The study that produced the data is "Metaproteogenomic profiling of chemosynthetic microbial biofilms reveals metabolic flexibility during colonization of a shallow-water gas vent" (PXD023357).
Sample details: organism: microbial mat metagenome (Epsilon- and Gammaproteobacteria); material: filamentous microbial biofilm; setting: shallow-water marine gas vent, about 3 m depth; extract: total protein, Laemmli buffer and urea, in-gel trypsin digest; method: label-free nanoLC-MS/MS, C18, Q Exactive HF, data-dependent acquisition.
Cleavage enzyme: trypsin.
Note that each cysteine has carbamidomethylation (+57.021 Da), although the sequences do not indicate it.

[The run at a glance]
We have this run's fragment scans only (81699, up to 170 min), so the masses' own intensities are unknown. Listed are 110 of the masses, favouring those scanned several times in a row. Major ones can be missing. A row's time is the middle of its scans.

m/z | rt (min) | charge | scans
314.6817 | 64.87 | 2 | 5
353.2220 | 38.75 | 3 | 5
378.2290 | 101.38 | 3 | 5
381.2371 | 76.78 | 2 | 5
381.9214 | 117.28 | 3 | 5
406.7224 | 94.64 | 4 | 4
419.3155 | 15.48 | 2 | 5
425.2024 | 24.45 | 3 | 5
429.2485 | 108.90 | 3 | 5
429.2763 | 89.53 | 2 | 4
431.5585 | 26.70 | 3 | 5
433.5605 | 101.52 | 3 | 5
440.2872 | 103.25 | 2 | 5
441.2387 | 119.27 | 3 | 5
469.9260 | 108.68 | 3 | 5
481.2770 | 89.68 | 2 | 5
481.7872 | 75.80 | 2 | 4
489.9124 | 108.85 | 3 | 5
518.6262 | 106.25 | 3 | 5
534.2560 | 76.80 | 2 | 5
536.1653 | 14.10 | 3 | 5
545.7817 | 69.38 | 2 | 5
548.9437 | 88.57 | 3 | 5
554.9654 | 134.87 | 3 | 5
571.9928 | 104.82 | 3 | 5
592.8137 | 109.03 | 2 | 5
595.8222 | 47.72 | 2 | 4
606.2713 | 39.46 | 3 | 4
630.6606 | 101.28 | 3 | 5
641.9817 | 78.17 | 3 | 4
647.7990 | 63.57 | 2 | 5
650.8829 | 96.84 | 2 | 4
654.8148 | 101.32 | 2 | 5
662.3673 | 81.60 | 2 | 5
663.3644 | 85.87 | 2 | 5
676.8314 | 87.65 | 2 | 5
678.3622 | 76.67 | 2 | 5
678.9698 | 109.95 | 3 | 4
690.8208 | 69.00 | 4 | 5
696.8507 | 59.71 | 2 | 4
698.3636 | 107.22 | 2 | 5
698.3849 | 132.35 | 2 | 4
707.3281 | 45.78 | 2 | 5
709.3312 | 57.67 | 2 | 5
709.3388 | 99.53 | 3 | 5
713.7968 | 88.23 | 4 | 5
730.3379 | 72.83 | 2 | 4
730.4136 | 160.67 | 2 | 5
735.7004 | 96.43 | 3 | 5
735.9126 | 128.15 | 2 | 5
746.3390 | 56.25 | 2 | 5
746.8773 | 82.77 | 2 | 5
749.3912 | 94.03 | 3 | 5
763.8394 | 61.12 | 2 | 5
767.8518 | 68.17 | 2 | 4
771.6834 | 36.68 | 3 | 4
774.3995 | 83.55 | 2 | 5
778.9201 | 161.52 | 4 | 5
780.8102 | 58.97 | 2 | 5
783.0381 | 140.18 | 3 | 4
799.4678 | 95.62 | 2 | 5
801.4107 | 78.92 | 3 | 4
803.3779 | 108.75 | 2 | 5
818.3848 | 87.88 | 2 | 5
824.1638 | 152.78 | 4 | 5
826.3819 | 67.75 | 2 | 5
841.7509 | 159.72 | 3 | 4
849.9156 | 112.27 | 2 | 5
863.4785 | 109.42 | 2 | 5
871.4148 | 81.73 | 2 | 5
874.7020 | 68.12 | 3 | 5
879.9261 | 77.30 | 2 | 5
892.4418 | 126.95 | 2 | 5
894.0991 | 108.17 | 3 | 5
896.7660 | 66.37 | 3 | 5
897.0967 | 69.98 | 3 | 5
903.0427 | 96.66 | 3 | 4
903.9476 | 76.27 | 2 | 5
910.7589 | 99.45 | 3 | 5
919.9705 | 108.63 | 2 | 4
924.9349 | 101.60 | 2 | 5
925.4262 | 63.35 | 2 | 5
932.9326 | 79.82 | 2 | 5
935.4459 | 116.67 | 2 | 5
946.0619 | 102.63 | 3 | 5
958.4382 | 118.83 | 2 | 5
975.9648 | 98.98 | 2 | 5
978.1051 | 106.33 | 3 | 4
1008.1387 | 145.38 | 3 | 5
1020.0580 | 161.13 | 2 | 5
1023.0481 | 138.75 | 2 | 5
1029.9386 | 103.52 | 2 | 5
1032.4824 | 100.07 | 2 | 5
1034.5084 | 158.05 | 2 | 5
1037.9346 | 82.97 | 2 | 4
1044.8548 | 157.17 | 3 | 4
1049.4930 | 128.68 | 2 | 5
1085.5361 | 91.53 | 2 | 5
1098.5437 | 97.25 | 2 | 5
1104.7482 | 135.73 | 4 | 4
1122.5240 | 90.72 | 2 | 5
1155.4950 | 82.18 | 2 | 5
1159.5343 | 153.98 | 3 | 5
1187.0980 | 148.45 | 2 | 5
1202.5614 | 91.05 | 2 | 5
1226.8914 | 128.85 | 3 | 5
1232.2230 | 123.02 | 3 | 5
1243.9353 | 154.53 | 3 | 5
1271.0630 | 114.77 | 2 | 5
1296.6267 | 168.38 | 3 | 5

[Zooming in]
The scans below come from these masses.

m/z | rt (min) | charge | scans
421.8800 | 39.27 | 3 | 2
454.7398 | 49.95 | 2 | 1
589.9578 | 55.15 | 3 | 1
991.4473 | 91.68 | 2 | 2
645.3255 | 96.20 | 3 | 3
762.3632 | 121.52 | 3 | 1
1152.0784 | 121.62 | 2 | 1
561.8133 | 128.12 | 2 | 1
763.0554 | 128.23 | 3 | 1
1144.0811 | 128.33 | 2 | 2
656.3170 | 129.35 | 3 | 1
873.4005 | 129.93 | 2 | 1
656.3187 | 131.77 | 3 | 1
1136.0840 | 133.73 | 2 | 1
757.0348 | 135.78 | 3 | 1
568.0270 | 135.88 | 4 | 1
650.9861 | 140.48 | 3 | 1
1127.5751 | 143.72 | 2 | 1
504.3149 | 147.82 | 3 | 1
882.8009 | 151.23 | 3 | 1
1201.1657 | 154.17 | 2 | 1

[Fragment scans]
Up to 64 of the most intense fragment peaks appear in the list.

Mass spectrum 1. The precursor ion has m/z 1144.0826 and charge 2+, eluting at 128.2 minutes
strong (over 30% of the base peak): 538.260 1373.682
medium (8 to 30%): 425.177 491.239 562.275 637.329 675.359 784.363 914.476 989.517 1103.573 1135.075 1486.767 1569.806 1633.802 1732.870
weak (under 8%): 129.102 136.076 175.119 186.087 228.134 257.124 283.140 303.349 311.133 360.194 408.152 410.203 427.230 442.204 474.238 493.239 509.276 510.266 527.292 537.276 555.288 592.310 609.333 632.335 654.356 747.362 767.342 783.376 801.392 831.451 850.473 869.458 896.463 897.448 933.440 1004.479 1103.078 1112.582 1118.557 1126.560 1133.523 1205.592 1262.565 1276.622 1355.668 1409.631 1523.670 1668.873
Interpreted peaks:
m/z 175.119: y1
m/z 491.239: y5
m/z 562.275: y6
m/z 675.359: y7
m/z 1118.557: y12
m/z 1205.592: y13
m/z 1276.622: y14
m/z 1373.682: y15
m/z 1486.767: y16
m/z 1633.802: y17
m/z 1732.870: y18
m/z 186.087: b2
m/z 257.124: b3
m/z 442.204: b5
m/z 555.288: b6
m/z 654.356: b7
m/z 801.392: b8
m/z 914.476: b9
m/z 1355.668: y15-H2O
m/z 1569.806: y17-CH4SO
m/z 1668.873: y18-CH4SO
m/z 311.133: b4-NH3
m/z 425.177: b5-NH3
m/z 537.276: b6-H2O
m/z 538.260: b6-NH3
m/z 637.329: b7-NH3
m/z 783.376: b8-H2O
m/z 784.363: b8-NH3
m/z 850.473: b9-CH4SO
m/z 896.463: b9-H2O
m/z 897.448: b9-NH3
m/z 527.292: a6
m/z 1135.075: parent-H2O 2+
m/z 228.134: internal-NI
m/z 360.194: internal-IVM[+15.9949]
m/z 474.238: internal-NIVM[+15.9949]
Candidate: QGAANIVM[+15.9949]LPASDGTGIIAGGAMR (confident, 99%)

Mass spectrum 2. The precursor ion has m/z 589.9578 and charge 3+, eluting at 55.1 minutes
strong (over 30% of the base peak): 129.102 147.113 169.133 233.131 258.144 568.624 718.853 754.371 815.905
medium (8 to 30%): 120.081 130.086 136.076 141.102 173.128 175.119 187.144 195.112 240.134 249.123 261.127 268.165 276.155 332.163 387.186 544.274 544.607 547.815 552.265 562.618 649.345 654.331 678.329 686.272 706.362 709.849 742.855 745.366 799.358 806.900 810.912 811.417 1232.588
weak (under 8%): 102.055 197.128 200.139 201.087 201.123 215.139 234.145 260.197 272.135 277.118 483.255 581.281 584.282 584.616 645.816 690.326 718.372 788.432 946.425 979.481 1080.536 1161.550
Interpreted peaks:
m/z 147.113: y1
m/z 276.155: y2
m/z 552.265: y4
m/z 483.255: y7 2+
m/z 1080.536: y8
m/z 654.331: y10 2+
m/z 718.853: y11 2+
m/z 754.371: y12 2+
m/z 810.912: y13 2+
m/z 261.127: b2
m/z 332.163: b3
m/z 129.102: y1-H2O
m/z 130.086: y1-NH3
m/z 258.144: y2-H2O
m/z 387.186: y3-H2O
m/z 645.816: y10-NH3 2+
m/z 709.849: y11-H2O 2+
m/z 745.366: y12-H2O 2+
m/z 197.128: b2-CH4SO
m/z 268.165: b3-CH4SO
m/z 233.131: a2
m/z 568.624: parent-CH4SO 3+
m/z 584.282: parent-NH3 3+
m/z 201.087: internal-AE
m/z 249.123: internal-FE-CO
m/z 272.135: internal-DR
m/z 277.118: internal-FE
m/z 102.055: imm E
m/z 120.081: imm F
m/z 584.616: parent-NH3 3+ M+1
m/z 811.417: y13 2+ M+1
Candidate: M[+15.9949]LAENIDREKFEEK (confident, 99%)

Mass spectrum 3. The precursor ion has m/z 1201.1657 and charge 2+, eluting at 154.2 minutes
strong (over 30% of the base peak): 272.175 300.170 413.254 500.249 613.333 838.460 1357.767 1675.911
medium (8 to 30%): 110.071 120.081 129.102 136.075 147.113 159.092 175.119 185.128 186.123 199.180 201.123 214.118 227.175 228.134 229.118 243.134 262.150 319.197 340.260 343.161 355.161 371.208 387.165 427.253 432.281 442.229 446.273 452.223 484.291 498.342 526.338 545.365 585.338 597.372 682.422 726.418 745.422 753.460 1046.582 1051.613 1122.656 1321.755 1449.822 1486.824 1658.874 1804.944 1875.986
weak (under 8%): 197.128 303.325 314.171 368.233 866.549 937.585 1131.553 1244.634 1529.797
Interpreted peaks: none
Candidate: no reliable match

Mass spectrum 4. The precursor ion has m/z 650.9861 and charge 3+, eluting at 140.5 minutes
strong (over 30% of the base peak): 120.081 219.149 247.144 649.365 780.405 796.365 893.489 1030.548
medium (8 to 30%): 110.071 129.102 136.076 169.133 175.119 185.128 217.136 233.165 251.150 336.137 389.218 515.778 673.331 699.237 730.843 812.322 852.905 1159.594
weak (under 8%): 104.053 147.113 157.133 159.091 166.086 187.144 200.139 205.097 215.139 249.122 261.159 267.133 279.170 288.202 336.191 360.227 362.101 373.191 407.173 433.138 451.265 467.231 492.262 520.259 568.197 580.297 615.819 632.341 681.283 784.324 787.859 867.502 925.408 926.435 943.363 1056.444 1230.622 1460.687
Interpreted peaks:
m/z 175.119: y1
m/z 288.202: y2
m/z 451.265: y3
m/z 649.365: y5
m/z 780.405: y6
m/z 893.489: y7
m/z 1030.548: y8
m/z 515.778: y8 2+
m/z 1159.594: y9
m/z 580.297: y9 2+
m/z 1230.622: y10
m/z 615.819: y10 2+
m/z 673.331: y11 2+
m/z 1460.687: y12
m/z 730.843: y12 2+
m/z 796.365: y13 2+
m/z 852.905: y14 2+
m/z 926.435: y15 2+
m/z 247.144: b2
m/z 360.227: b3
m/z 632.341: y5-NH3
m/z 219.149: a2
m/z 233.165: internal-FI-CO
m/z 251.150: internal-HL
m/z 261.159: internal-FI
m/z 362.101: internal-MDD
m/z 433.138: internal-MDDA
m/z 104.053: imm M
m/z 110.071: imm H
m/z 120.081: imm F
m/z 136.076: imm Y
Candidate: VFIMDDAEHLMPTYLR (confident, 99%)

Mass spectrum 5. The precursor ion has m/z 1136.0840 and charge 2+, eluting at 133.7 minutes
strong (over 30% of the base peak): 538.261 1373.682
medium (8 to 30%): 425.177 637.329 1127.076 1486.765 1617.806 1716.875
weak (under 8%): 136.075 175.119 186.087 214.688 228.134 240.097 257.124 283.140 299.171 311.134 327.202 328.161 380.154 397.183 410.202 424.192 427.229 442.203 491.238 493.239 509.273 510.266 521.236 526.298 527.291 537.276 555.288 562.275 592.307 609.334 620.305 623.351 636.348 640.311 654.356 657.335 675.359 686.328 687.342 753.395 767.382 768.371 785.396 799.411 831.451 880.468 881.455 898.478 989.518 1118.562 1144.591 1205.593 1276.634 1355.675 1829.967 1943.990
Relative to scan 1, the neutral mass is about 16.00 Da lighter. The peaks in common include that scan's y5, y6, y7, y12, y13, y14, y15 and y16. Shifted by that mass: scan 1's b8 to 785.396, b9 to 898.478, y17 to 1617.806, y18 to 1716.875.
Interpreted peaks:
m/z 175.119: y1
m/z 491.238: y5
m/z 562.275: y6
m/z 675.359: y7
m/z 1118.562: y12
m/z 1205.593: y13
m/z 1276.634: y14
m/z 1373.682: y15
m/z 687.342: y15 2+
m/z 1486.765: y16
m/z 1617.806: y17
m/z 1716.875: y18
m/z 1829.967: y19
m/z 1943.990: y20
m/z 186.087: b2
m/z 257.124: b3
m/z 328.161: b4
m/z 442.203: b5
m/z 555.288: b6
m/z 654.356: b7
m/z 785.396: b8
m/z 898.478: b9
m/z 1355.675: y15-H2O
m/z 240.097: b3-NH3
m/z 311.134: b4-NH3
m/z 424.192: b5-H2O
m/z 425.177: b5-NH3
m/z 537.276: b6-H2O
m/z 538.261: b6-NH3
m/z 636.348: b7-H2O
m/z 637.329: b7-NH3
m/z 767.382: b8-H2O
m/z 768.371: b8-NH3
m/z 880.468: b9-H2O
m/z 881.455: b9-NH3
m/z 527.291: a6
m/z 1127.076: parent-H2O 2+
m/z 228.134: internal-NI
m/z 299.171: internal-ANI
m/z 327.202: internal-NIV
Candidate: QGAANIVMLPASDGTGIIAGGAMR (confident, 99%)

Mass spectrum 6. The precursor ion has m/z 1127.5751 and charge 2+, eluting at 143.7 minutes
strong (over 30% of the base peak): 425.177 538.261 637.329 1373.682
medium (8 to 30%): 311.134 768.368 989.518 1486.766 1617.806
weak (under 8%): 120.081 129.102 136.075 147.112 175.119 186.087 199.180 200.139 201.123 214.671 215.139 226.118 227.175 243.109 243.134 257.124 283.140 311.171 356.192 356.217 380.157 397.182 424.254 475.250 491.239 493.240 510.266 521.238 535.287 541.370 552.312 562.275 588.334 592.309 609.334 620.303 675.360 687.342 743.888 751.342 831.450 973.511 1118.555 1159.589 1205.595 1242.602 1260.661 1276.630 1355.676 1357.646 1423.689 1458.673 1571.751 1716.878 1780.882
Compared with scan 5, this peptide measures about 17.02 Da lighter. Shared peaks include scan 5's y12, y13, y14, y15, y15 2+, y16, y17 and y18. Moved by the same mass: that scan's b4 to 311.134, b5 to 425.177, b6 to 538.261, b7 to 637.329, b8 to 768.368.
Interpreted peaks:
m/z 175.119: y1
m/z 491.239: y5
m/z 562.275: y6
m/z 675.360: y7
m/z 1118.555: y12
m/z 1205.595: y13
m/z 1276.630: y14
m/z 1373.682: y15
m/z 687.342: y15 2+
m/z 1486.766: y16
m/z 743.888: y16 2+
m/z 1617.806: y17
m/z 1716.878: y18
m/z 311.134: b4
m/z 425.177: b5
m/z 538.261: b6
m/z 637.329: b7
m/z 768.368: b8
m/z 1355.676: y15-H2O
m/z 521.238: b6-NH3
m/z 620.303: b7-NH3
m/z 751.342: b8-NH3
m/z 283.140: a4
m/z 397.182: a5
m/z 510.266: a6
m/z 609.334: a7
m/z 186.087: internal-AN
m/z 199.180: internal-II-CO
m/z 227.175: internal-II
m/z 257.124: internal-AAN
Candidate: [-17.0265]-QGAANIVMLPASDGTGIIAGGAMR (confident, 99%)

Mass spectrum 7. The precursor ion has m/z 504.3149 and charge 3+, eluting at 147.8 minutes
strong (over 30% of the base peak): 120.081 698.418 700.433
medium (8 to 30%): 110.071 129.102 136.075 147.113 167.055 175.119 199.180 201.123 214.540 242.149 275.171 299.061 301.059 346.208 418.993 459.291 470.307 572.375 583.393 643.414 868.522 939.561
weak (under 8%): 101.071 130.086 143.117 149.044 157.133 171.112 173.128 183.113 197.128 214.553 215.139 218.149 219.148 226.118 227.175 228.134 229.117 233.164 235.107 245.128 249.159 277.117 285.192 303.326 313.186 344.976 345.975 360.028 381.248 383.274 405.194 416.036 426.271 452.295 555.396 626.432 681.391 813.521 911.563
Interpreted peaks:
m/z 147.113: y1
m/z 218.149: y2
m/z 275.171: y3
m/z 346.208: y4
m/z 459.291: y5
m/z 572.375: y6
m/z 700.433: y8
m/z 813.521: y9
m/z 383.274: b3
m/z 470.307: b4
m/z 583.393: b5
m/z 698.418: b6
m/z 939.561: b9
m/z 129.102: y1-H2O
m/z 130.086: y1-NH3
m/z 201.123: y2-NH3
m/z 452.295: b4-H2O
m/z 681.391: b6-NH3
m/z 555.396: a5
m/z 911.563: a9
m/z 143.117: internal-GL-CO
m/z 171.112: internal-GL
m/z 199.180: internal-LL-CO
m/z 227.175: internal-LL
m/z 229.117: internal-LD
m/z 242.149: internal-LAG
m/z 313.186: internal-LAGA
Candidate: RLLSLDLAGLLAGAK (likely, 65%); or RLLSLDLGALLAGAK (unlikely, 35%)
The peaks leave doubt about the order of one residue pair.

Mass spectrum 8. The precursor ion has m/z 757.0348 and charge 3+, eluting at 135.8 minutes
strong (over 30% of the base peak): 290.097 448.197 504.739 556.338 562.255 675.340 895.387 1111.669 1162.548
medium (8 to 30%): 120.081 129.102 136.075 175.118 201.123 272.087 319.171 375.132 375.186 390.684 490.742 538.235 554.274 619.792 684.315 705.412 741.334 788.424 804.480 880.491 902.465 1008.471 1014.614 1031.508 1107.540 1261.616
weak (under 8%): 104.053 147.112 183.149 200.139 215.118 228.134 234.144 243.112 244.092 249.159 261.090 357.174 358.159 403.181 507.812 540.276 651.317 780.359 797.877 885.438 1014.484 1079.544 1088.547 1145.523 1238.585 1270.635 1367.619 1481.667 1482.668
Interpreted peaks:
m/z 175.118: y1
m/z 319.171: y3
m/z 562.255: y5
m/z 675.340: y6
m/z 788.424: y7
m/z 902.465: y8
m/z 1031.508: y9
m/z 1162.548: y10
m/z 1261.616: y11
m/z 538.235: b4
m/z 651.317: b5
m/z 780.359: b6
m/z 390.684: b6 2+
m/z 895.387: b7
m/z 448.197: b7 2+
m/z 1008.471: b8
m/z 504.739: b8 2+
m/z 1107.540: b9
m/z 554.274: b9 2+
m/z 1238.585: b10
m/z 619.792: b10 2+
m/z 1367.619: b11
m/z 684.315: b11 2+
m/z 1481.667: b12
m/z 741.334: b12 2+
m/z 797.877: b13 2+
m/z 885.438: y8-NH3
m/z 1014.484: y9-NH3
m/z 1145.523: y10-NH3
m/z 1079.544: a9
m/z 200.139: internal-NI-CO
m/z 228.134: internal-NI
m/z 244.092: internal-EN
m/z 261.090: internal-ME
m/z 357.174: internal-ENI
m/z 358.159: internal-IED
m/z 375.132: internal-MEN
m/z 104.053: imm M
m/z 1482.668: b12 M+1
Candidate: DREHIEDIVMENILNESGR (confident, 99%)

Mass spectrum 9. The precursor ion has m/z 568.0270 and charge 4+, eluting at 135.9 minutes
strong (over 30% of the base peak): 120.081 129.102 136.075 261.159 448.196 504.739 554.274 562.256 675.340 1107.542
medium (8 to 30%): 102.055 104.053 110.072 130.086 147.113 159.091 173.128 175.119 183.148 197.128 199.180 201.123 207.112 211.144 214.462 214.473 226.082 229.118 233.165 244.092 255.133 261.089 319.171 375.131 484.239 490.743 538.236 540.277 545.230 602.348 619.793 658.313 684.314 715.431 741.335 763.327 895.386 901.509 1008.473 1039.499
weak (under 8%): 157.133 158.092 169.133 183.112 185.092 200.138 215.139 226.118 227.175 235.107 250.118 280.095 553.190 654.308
The same neutral mass as scan 8, at another charge and at about the same time. The peaks in common include that scan's b9 2+, b10 2+, b11 2+, b12 2+, y1, y3, y5 and y6.
Interpreted peaks:
m/z 175.119: y1
m/z 319.171: y3
m/z 562.256: y5
m/z 675.340: y6
m/z 538.236: b4
m/z 895.386: b7
m/z 448.196: b7 2+
m/z 1008.473: b8
m/z 504.739: b8 2+
m/z 1107.542: b9
m/z 554.274: b9 2+
m/z 619.793: b10 2+
m/z 684.314: b11 2+
m/z 741.335: b12 2+
m/z 158.092: y1-NH3
m/z 545.230: y5-NH3
m/z 658.313: y6-NH3
m/z 199.180: internal-IL-CO
m/z 201.123: internal-DI-CO
m/z 226.082: internal-EN-H2O
m/z 227.175: internal-IL
m/z 229.118: internal-DI
m/z 244.092: internal-EN
m/z 261.089: internal-ME
m/z 375.131: internal-MEN
m/z 102.055: imm E
m/z 104.053: imm M
m/z 110.072: imm H
Candidate: DREHIEDIVMENILNESGR (confident, 99%)

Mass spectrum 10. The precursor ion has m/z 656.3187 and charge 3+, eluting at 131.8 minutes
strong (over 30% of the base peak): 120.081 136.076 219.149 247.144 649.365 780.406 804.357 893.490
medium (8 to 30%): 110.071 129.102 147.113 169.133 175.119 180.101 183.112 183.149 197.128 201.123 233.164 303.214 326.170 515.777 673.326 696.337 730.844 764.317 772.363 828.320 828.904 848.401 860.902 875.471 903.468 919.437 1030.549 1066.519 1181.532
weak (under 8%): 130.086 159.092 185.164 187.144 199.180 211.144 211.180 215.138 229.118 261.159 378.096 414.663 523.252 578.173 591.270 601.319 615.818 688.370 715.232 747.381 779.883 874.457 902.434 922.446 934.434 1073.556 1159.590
Relative to scan 4, the neutral mass is about 16.00 Da heavier. The peaks in common include scan 4's y6, y7, y8, y8 2+, y9, y10 2+, y11 2+ and y12 2+. Shifted by that mass, divided by the ion's charge: scan 4's y13 2+ to 804.357, y14 2+ to 860.902, y15 2+ to 934.434.
Interpreted peaks:
m/z 175.119: y1
m/z 649.365: y5
m/z 780.406: y6
m/z 893.490: y7
m/z 1030.549: y8
m/z 515.777: y8 2+
m/z 1159.590: y9
m/z 615.818: y10 2+
m/z 673.326: y11 2+
m/z 730.844: y12 2+
m/z 804.357: y13 2+
m/z 860.902: y14 2+
m/z 934.434: y15 2+
m/z 247.144: b2
m/z 875.471: y7-H2O
m/z 772.363: y13-CH4SO 2+
m/z 828.904: y14-CH4SO 2+
m/z 902.434: y15-CH4SO 2+
m/z 219.149: a2
m/z 233.164: internal-FI-CO
m/z 261.159: internal-FI
m/z 378.096: internal-M[+15.9949]DD
m/z 110.071: imm H
m/z 120.081: imm F
m/z 136.076: imm Y
Candidate: VFIM[+15.9949]DDAEHLMPTYLR (confident, 99%)

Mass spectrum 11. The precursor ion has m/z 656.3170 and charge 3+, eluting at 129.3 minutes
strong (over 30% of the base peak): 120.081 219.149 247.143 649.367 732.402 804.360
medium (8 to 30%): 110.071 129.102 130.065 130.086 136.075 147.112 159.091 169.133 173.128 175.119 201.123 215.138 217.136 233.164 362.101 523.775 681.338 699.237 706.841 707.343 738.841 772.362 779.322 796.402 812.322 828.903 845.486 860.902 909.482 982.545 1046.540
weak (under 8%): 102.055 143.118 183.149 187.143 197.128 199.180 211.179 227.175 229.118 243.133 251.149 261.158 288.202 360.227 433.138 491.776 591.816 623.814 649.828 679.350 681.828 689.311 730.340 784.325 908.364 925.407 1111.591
The same precursor as scan 10, but 2 min earlier. A modification may sit on another residue here, which would move the fragments between the two sites. Recurring here: scan 10's b2, y1, y5, y13 2+ and y14 2+.
Interpreted peaks:
m/z 175.119: y1
m/z 288.202: y2
m/z 649.367: y5
m/z 796.402: y6
m/z 909.482: y7
m/z 1046.540: y8
m/z 523.775: y8 2+
m/z 623.814: y10 2+
m/z 738.841: y12 2+
m/z 804.360: y13 2+
m/z 860.902: y14 2+
m/z 247.143: b2
m/z 360.227: b3
m/z 732.402: y6-CH4SO
m/z 845.486: y7-CH4SO
m/z 982.545: y8-CH4SO
m/z 491.776: y8-CH4SO 2+
m/z 1111.591: y9-CH4SO
m/z 591.816: y10-CH4SO 2+
m/z 706.841: y12-CH4SO 2+
m/z 772.362: y13-CH4SO 2+
m/z 828.903: y14-CH4SO 2+
m/z 219.149: a2
m/z 233.164: internal-FI-CO
m/z 251.149: internal-HL
m/z 261.158: internal-FI
m/z 362.101: internal-MDD
m/z 433.138: internal-MDDA
m/z 102.055: imm E
m/z 110.071: imm H
m/z 120.081: imm F
m/z 136.075: imm Y
m/z 707.343: y12-CH4SO 2+ M+1
Candidate: VFIMDDAEHLM[+15.9949]PTYLR (confident, 99%)

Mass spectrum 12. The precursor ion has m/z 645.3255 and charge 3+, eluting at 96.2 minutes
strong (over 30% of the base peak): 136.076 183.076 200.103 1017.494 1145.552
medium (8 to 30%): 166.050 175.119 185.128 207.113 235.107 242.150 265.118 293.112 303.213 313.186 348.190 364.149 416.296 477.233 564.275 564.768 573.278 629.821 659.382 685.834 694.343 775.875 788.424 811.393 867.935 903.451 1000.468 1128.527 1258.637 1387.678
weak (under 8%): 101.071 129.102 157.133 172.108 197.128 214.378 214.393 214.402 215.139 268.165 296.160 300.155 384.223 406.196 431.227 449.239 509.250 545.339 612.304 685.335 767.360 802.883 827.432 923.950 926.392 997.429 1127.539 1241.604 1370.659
Interpreted peaks: none
Candidate: not identified

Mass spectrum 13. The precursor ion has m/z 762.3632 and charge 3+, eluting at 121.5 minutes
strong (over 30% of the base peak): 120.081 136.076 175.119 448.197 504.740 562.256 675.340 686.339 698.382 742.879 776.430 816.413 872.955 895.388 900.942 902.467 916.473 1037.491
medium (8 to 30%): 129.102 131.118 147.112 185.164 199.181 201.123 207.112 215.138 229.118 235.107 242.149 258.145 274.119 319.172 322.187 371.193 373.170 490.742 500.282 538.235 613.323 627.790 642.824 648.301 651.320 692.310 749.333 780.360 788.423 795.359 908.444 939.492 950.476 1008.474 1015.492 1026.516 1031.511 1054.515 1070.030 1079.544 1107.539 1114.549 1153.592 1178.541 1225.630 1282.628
Relative to scan 8, the neutral mass is about 15.99 Da heavier. Shared peaks include that scan's b9, y1, y3, y5, y6, y7, y8 and y9. Moved by the same mass, divided by the ion's charge: scan 8's b10 2+ to 627.790, b11 2+ to 692.310, b12 2+ to 749.333, y10 to 1178.541.
Interpreted peaks:
m/z 175.119: y1
m/z 319.172: y3
m/z 562.256: y5
m/z 675.340: y6
m/z 788.423: y7
m/z 902.467: y8
m/z 1031.511: y9
m/z 1178.541: y10
m/z 538.235: b4
m/z 651.320: b5
m/z 780.360: b6
m/z 895.388: b7
m/z 448.197: b7 2+
m/z 1008.474: b8
m/z 504.740: b8 2+
m/z 1107.539: b9
m/z 627.790: b10 2+
m/z 692.310: b11 2+
m/z 749.333: b12 2+
m/z 1114.549: y10-CH4SO
m/z 1079.544: a9
Candidate: DREHIEDIVM[+15.9949]ENILNESGR (confident, 99%)

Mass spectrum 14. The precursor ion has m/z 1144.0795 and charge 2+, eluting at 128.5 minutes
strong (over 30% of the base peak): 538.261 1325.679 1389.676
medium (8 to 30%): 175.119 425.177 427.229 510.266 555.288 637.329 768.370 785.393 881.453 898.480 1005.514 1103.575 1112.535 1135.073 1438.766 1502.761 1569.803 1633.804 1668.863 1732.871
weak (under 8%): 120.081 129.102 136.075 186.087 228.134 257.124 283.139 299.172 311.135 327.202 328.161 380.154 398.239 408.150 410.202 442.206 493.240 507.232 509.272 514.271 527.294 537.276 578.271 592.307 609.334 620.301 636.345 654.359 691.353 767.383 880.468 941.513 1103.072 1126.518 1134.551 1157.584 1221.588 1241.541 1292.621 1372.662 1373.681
Same precursor as scan 1 and at about the same time. A modification may sit on another residue here, which would move the fragments between the two sites. Shared peaks include that scan's b2, b3, b5, b6, b7, y1, y17 and y18.
Interpreted peaks:
m/z 175.119: y1
m/z 507.232: y5
m/z 578.271: y6
m/z 691.353: y7
m/z 1134.551: y12
m/z 1221.588: y13
m/z 1292.621: y14
m/z 1389.676: y15
m/z 1502.761: y16
m/z 1633.804: y17
m/z 1732.871: y18
m/z 186.087: b2
m/z 257.124: b3
m/z 328.161: b4
m/z 442.206: b5
m/z 555.288: b6
m/z 654.359: b7
m/z 785.393: b8
m/z 898.480: b9
m/z 514.271: y6-CH4SO
m/z 1157.584: y13-CH4SO
m/z 1325.679: y15-CH4SO
m/z 1372.662: y15-NH3
m/z 1438.766: y16-CH4SO
m/z 1569.803: y17-CH4SO
m/z 1668.863: y18-CH4SO
m/z 311.135: b4-NH3
m/z 425.177: b5-NH3
m/z 537.276: b6-H2O
m/z 538.261: b6-NH3
m/z 636.345: b7-H2O
m/z 637.329: b7-NH3
m/z 767.383: b8-H2O
m/z 768.370: b8-NH3
m/z 880.468: b9-H2O
m/z 881.453: b9-NH3
m/z 527.294: a6
m/z 1135.073: parent-H2O 2+
m/z 228.134: internal-NI
m/z 299.172: internal-ANI
m/z 327.202: internal-NIV
m/z 398.239: internal-ANIV
Candidate: QGAANIVMLPASDGTGIIAGGAM[+15.9949]R (confident, 99%)

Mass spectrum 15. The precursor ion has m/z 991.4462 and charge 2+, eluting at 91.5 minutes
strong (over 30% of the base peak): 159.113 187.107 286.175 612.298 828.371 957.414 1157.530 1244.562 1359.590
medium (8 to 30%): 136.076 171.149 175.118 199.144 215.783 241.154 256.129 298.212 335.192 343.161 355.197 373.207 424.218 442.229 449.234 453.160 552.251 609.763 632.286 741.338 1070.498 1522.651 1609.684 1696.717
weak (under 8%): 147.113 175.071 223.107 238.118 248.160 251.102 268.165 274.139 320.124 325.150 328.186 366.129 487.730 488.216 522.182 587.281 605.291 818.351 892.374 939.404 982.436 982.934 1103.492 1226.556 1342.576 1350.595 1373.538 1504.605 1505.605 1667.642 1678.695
Interpreted peaks:
m/z 147.113: y1
m/z 248.160: y2
m/z 335.192: y3
m/z 449.234: y4
m/z 612.298: y5
m/z 741.338: y6
m/z 828.371: y7
m/z 957.414: y8
m/z 1070.498: y9
m/z 1157.530: y10
m/z 1244.562: y11
m/z 1359.590: y12
m/z 1522.651: y13
m/z 1609.684: y14
m/z 1696.717: y15
m/z 187.107: b2
m/z 286.175: b3
m/z 373.207: b4
m/z 939.404: y8-H2O
m/z 1226.556: y11-H2O
m/z 1678.695: y15-H2O
m/z 268.165: b3-H2O
m/z 355.197: b4-H2O
m/z 442.229: b5-H2O
m/z 605.291: b6-H2O
m/z 159.113: a2
m/z 982.436: parent-H2O 2+
m/z 982.934: parent-NH3 2+
m/z 171.149: internal-VV-CO
m/z 175.071: internal-SS
m/z 199.144: internal-VV
m/z 223.107: internal-SY-CO
m/z 251.102: internal-SY
m/z 256.129: internal-VSS-H2O
m/z 274.139: internal-VSS
m/z 366.129: internal-SYD
m/z 453.160: internal-SSYD
m/z 136.076: imm Y
Candidate: SVVSSYDSSIESEYNSTK (confident, 99%)

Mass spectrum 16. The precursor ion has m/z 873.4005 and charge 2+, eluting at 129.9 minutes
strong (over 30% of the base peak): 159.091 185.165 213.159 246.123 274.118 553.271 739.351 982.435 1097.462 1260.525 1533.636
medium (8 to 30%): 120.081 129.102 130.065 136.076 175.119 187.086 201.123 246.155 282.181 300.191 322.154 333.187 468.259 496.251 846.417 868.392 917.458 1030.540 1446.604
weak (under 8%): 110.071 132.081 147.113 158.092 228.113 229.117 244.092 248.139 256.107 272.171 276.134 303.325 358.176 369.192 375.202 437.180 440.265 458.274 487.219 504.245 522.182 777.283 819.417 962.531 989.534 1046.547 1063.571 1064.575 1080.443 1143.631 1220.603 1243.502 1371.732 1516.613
Interpreted peaks:
m/z 175.119: y1
m/z 246.155: y2
m/z 333.187: y3
m/z 496.251: y4
m/z 553.271: y5
m/z 739.351: y6
m/z 868.392: y7
m/z 982.435: y8
m/z 1097.462: y9
m/z 1260.525: y10
m/z 1446.604: y11
m/z 1533.636: y12
m/z 213.159: b2
m/z 300.191: b3
m/z 158.092: y1-NH3
m/z 1080.443: y9-NH3
m/z 1243.502: y10-NH3
m/z 1516.613: y12-NH3
m/z 282.181: b3-H2O
m/z 468.259: b4-H2O
m/z 185.165: a2
m/z 201.123: internal-LS
m/z 244.092: internal-NE
m/z 246.123: internal-SW-CO
m/z 256.107: internal-SW-H2O
m/z 274.118: internal-SW
m/z 437.180: internal-SWY
m/z 522.182: internal-YDNE
m/z 136.076: imm Y
m/z 159.091: imm W
Candidate: VLSWYDNEWGYSAR (confident, 99%)

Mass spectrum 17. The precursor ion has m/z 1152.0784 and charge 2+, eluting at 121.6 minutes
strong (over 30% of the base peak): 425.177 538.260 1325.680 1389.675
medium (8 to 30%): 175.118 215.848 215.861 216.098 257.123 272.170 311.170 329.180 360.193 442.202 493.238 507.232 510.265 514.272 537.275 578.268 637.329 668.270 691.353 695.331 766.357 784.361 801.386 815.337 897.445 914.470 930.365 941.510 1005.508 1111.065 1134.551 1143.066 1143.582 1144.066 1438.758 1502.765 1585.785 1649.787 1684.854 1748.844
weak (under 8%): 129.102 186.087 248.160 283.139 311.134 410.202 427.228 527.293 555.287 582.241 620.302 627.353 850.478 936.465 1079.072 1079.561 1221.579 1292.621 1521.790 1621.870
Relative to scan 1, the neutral mass is about 15.99 Da heavier. Recurring here: that scan's b2, b3, b5, b6, b8, b9 and y1. Shifted by that mass: that scan's y5 to 507.232, y6 to 578.268, y7 to 691.353, y12 to 1134.551, y13 to 1221.579.
Interpreted peaks:
m/z 175.118: y1
m/z 507.232: y5
m/z 578.268: y6
m/z 691.353: y7
m/z 1134.551: y12
m/z 1221.579: y13
m/z 1292.621: y14
m/z 1389.675: y15
m/z 695.331: y15 2+
m/z 1502.765: y16
m/z 1649.787: y17
m/z 1748.844: y18
m/z 186.087: b2
m/z 257.123: b3
m/z 442.202: b5
m/z 555.287: b6
m/z 801.386: b8
m/z 914.470: b9
m/z 514.272: y6-CH4SO
m/z 627.353: y7-CH4SO
m/z 1325.680: y15-CH4SO
m/z 1438.758: y16-CH4SO
m/z 1585.785: y17-CH4SO
m/z 1684.854: y18-CH4SO
m/z 311.134: b4-NH3
m/z 425.177: b5-NH3
m/z 537.275: b6-H2O
m/z 538.260: b6-NH3
m/z 637.329: b7-NH3
m/z 784.361: b8-NH3
m/z 850.478: b9-CH4SO
m/z 897.445: b9-NH3
m/z 527.293: a6
m/z 1143.066: parent-H2O 2+
m/z 216.098: internal-GTG
m/z 329.180: internal-GTGI
m/z 360.193: internal-IVM[+15.9949]
Candidate: QGAANIVM[+15.9949]LPASDGTGIIAGGAM[+15.9949]R (confident, 99%)

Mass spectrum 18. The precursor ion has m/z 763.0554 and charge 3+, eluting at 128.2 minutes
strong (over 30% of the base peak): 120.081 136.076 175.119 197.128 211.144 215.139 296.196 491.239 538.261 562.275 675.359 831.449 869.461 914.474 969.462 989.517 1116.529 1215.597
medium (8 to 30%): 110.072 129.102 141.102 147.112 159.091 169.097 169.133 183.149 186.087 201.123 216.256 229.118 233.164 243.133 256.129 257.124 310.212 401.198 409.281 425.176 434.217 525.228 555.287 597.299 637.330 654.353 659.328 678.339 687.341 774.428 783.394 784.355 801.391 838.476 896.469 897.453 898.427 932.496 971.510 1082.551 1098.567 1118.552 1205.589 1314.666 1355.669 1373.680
Same neutral mass as scan 14, in a different charge state and at about the same time. A modification may sit on another residue here, which would move the fragments between the two sites. The peaks in common include scan 14's b2, b3, b6, b7 and y1.
Interpreted peaks:
m/z 175.119: y1
m/z 434.217: y4
m/z 491.239: y5
m/z 562.275: y6
m/z 675.359: y7
m/z 1118.552: y12
m/z 1205.589: y13
m/z 1373.680: y15
m/z 687.341: y15 2+
m/z 186.087: b2
m/z 257.124: b3
m/z 555.287: b6
m/z 654.353: b7
m/z 801.391: b8
m/z 914.474: b9
m/z 1355.669: y15-H2O
m/z 678.339: y15-H2O 2+
m/z 425.176: b5-NH3
m/z 538.261: b6-NH3
m/z 637.330: b7-NH3
m/z 896.469: b9-H2O
m/z 897.453: b9-NH3
m/z 141.102: internal-PA-CO
m/z 169.097: internal-PA
m/z 183.149: internal-LP-CO
m/z 211.144: internal-LP
m/z 256.129: internal-PAS
Candidate: QGAANIVM[+15.9949]LPASDGTGIIAGGAMR (confident, 99%)

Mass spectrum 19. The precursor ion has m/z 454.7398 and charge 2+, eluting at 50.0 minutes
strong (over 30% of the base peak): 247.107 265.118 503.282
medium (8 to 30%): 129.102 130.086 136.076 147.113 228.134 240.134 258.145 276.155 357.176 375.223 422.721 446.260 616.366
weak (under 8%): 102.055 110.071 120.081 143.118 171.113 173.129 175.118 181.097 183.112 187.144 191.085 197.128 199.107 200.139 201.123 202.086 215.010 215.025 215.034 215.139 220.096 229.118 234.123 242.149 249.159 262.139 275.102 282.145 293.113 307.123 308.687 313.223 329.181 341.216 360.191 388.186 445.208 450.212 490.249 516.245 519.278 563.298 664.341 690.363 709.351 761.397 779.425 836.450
Interpreted peaks:
m/z 147.113: y1
m/z 276.155: y2
m/z 375.223: y3
m/z 446.260: y4
m/z 503.282: y5
m/z 616.366: y6
m/z 308.687: y6 2+
m/z 779.425: y7
m/z 293.113: b2
m/z 129.102: y1-H2O
m/z 130.086: y1-NH3
m/z 258.145: y2-H2O
m/z 275.102: b2-H2O
m/z 388.186: b3-H2O
m/z 445.208: b4-H2O
m/z 516.245: b5-H2O
m/z 102.055: a1
m/z 265.118: a2
m/z 143.118: internal-IG-CO
m/z 171.113: internal-IG
m/z 201.123: internal-VE-CO
m/z 228.134: internal-GAV
m/z 229.118: internal-VE
m/z 242.149: internal-IGA
m/z 341.216: internal-IGAV
m/z 357.176: internal-GAVE
m/z 136.076: imm Y
Candidate: EYIGAVEK (confident, 99%)

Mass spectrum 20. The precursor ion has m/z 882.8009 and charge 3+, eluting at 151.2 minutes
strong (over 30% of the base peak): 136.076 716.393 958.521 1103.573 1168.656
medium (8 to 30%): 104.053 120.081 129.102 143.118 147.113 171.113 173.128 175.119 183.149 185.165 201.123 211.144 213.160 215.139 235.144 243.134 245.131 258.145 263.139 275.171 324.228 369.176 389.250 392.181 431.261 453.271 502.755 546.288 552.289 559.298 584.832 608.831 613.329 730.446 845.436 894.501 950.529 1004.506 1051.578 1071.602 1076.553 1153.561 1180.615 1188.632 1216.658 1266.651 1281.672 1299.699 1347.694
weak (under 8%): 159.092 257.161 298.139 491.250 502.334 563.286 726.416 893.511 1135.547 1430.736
Interpreted peaks:
m/z 147.113: y1
m/z 275.171: y2
m/z 431.261: y4
m/z 546.288: y5
m/z 716.393: y7
m/z 845.436: y8
m/z 958.521: y9
m/z 1071.602: y10
m/z 1168.656: y11
m/z 584.832: y11 2+
m/z 1299.699: y12
m/z 1430.736: y13
m/z 263.139: b2
m/z 392.181: b3
m/z 491.250: b4
m/z 1004.506: b9
m/z 502.755: b9 2+
m/z 1103.573: b10
m/z 552.289: b10 2+
m/z 1216.658: b11
m/z 608.831: b11 2+
m/z 1347.694: b12
m/z 129.102: y1-H2O
m/z 257.161: y2-H2O
m/z 258.145: y2-NH3
m/z 245.131: b2-H2O
m/z 235.144: a2
m/z 143.118: internal-AV-CO
m/z 171.113: internal-AV
m/z 183.149: internal-PI-CO
m/z 185.165: internal-VL-CO
m/z 211.144: internal-PI
m/z 213.160: internal-VL
m/z 215.139: internal-LE-CO
m/z 243.134: internal-LE
m/z 324.228: internal-PIL
m/z 453.271: internal-PILE
m/z 104.053: imm M
m/z 136.076: imm Y
Candidate: VYEVGKEQAVLMMPILEGLDGVQK (confident, 99%)

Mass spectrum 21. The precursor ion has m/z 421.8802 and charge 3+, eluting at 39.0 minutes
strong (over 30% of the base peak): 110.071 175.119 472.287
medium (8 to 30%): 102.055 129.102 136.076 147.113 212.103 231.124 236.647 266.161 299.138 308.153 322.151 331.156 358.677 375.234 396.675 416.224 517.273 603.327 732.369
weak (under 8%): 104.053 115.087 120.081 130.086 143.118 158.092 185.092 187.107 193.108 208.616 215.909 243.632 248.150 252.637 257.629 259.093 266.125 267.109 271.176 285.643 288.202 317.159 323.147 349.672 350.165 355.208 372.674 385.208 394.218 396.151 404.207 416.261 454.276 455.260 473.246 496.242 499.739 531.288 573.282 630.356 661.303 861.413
Interpreted peaks:
m/z 175.119: y1
m/z 288.202: y2
m/z 375.234: y3
m/z 472.287: y4
m/z 236.647: y4 2+
m/z 603.327: y5
m/z 732.369: y6
m/z 861.413: y7
m/z 499.739: y8 2+
m/z 266.161: b2
m/z 661.303: b5
m/z 331.156: b5 2+
m/z 396.675: b6 2+
m/z 158.092: y1-NH3
m/z 271.176: y2-NH3
m/z 454.276: y4-H2O
m/z 455.260: y4-NH3
m/z 248.150: b2-H2O
m/z 385.208: b3-H2O
m/z 193.108: b3-H2O 2+
m/z 257.629: b4-H2O 2+
m/z 322.151: b5-H2O 2+
m/z 185.092: internal-PS
m/z 259.093: internal-EE
m/z 267.109: internal-HE
m/z 396.151: internal-HEE
m/z 102.055: imm E
m/z 104.053: imm M
m/z 110.071: imm H
Candidate: HKHEEMPSLR (confident, 99%)

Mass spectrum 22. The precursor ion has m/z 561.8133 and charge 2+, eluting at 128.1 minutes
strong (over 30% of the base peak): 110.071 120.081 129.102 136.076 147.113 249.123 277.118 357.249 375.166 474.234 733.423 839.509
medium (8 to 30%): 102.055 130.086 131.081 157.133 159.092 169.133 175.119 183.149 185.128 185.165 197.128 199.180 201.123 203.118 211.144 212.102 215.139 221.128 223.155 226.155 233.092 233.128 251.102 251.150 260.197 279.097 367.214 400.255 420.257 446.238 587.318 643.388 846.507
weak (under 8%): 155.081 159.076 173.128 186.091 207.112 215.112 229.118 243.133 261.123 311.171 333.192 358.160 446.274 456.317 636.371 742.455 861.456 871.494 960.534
Interpreted peaks:
m/z 147.113: y1
m/z 260.197: y2
m/z 636.371: y5
m/z 733.423: y6
m/z 367.214: y6 2+
m/z 846.507: y7
m/z 277.118: b2
m/z 129.102: y1-H2O
m/z 130.086: y1-NH3
m/z 249.123: a2
m/z 375.166: internal-PNY
m/z 474.234: internal-PNYV
m/z 587.318: internal-PNYVI
m/z 102.055: imm E
m/z 120.081: imm F
m/z 136.076: imm Y
Candidate: FEIPNYVIK (probable, 85%)

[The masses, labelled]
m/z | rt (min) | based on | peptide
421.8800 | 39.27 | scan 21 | HKHEEMPSLR
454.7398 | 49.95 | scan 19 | EYIGAVEK
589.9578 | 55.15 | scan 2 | M[+15.9949]LAENIDREKFEEK
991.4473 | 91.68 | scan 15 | SVVSSYDSSIESEYNSTK
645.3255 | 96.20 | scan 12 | unassigned
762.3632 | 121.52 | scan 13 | DREHIEDIVM[+15.9949]ENILNESGR
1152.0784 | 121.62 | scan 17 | QGAANIVM[+15.9949]LPASDGTGIIAGGAM[+15.9949]R
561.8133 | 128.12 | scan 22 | FEIPNYVIK
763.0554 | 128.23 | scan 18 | QGAANIVM[+15.9949]LPASDGTGIIAGGAMR
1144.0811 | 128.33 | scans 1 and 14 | QGAANIVM[+15.9949]LPASDGTGIIAGGAMR
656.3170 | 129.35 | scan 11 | VFIMDDAEHLM[+15.9949]PTYLR
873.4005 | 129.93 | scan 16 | VLSWYDNEWGYSAR
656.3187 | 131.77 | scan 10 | VFIM[+15.9949]DDAEHLMPTYLR
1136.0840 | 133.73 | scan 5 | QGAANIVMLPASDGTGIIAGGAMR
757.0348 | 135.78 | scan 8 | DREHIEDIVMENILNESGR
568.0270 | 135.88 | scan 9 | DREHIEDIVMENILNESGR
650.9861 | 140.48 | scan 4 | VFIMDDAEHLMPTYLR
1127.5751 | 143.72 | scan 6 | [-17.0265]-QGAANIVMLPASDGTGIIAGGAMR
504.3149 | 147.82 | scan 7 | RLLSLDLAGLLAGAK (uncertain)
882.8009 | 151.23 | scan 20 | VYEVGKEQAVLMMPILEGLDGVQK
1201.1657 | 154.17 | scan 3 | unassigned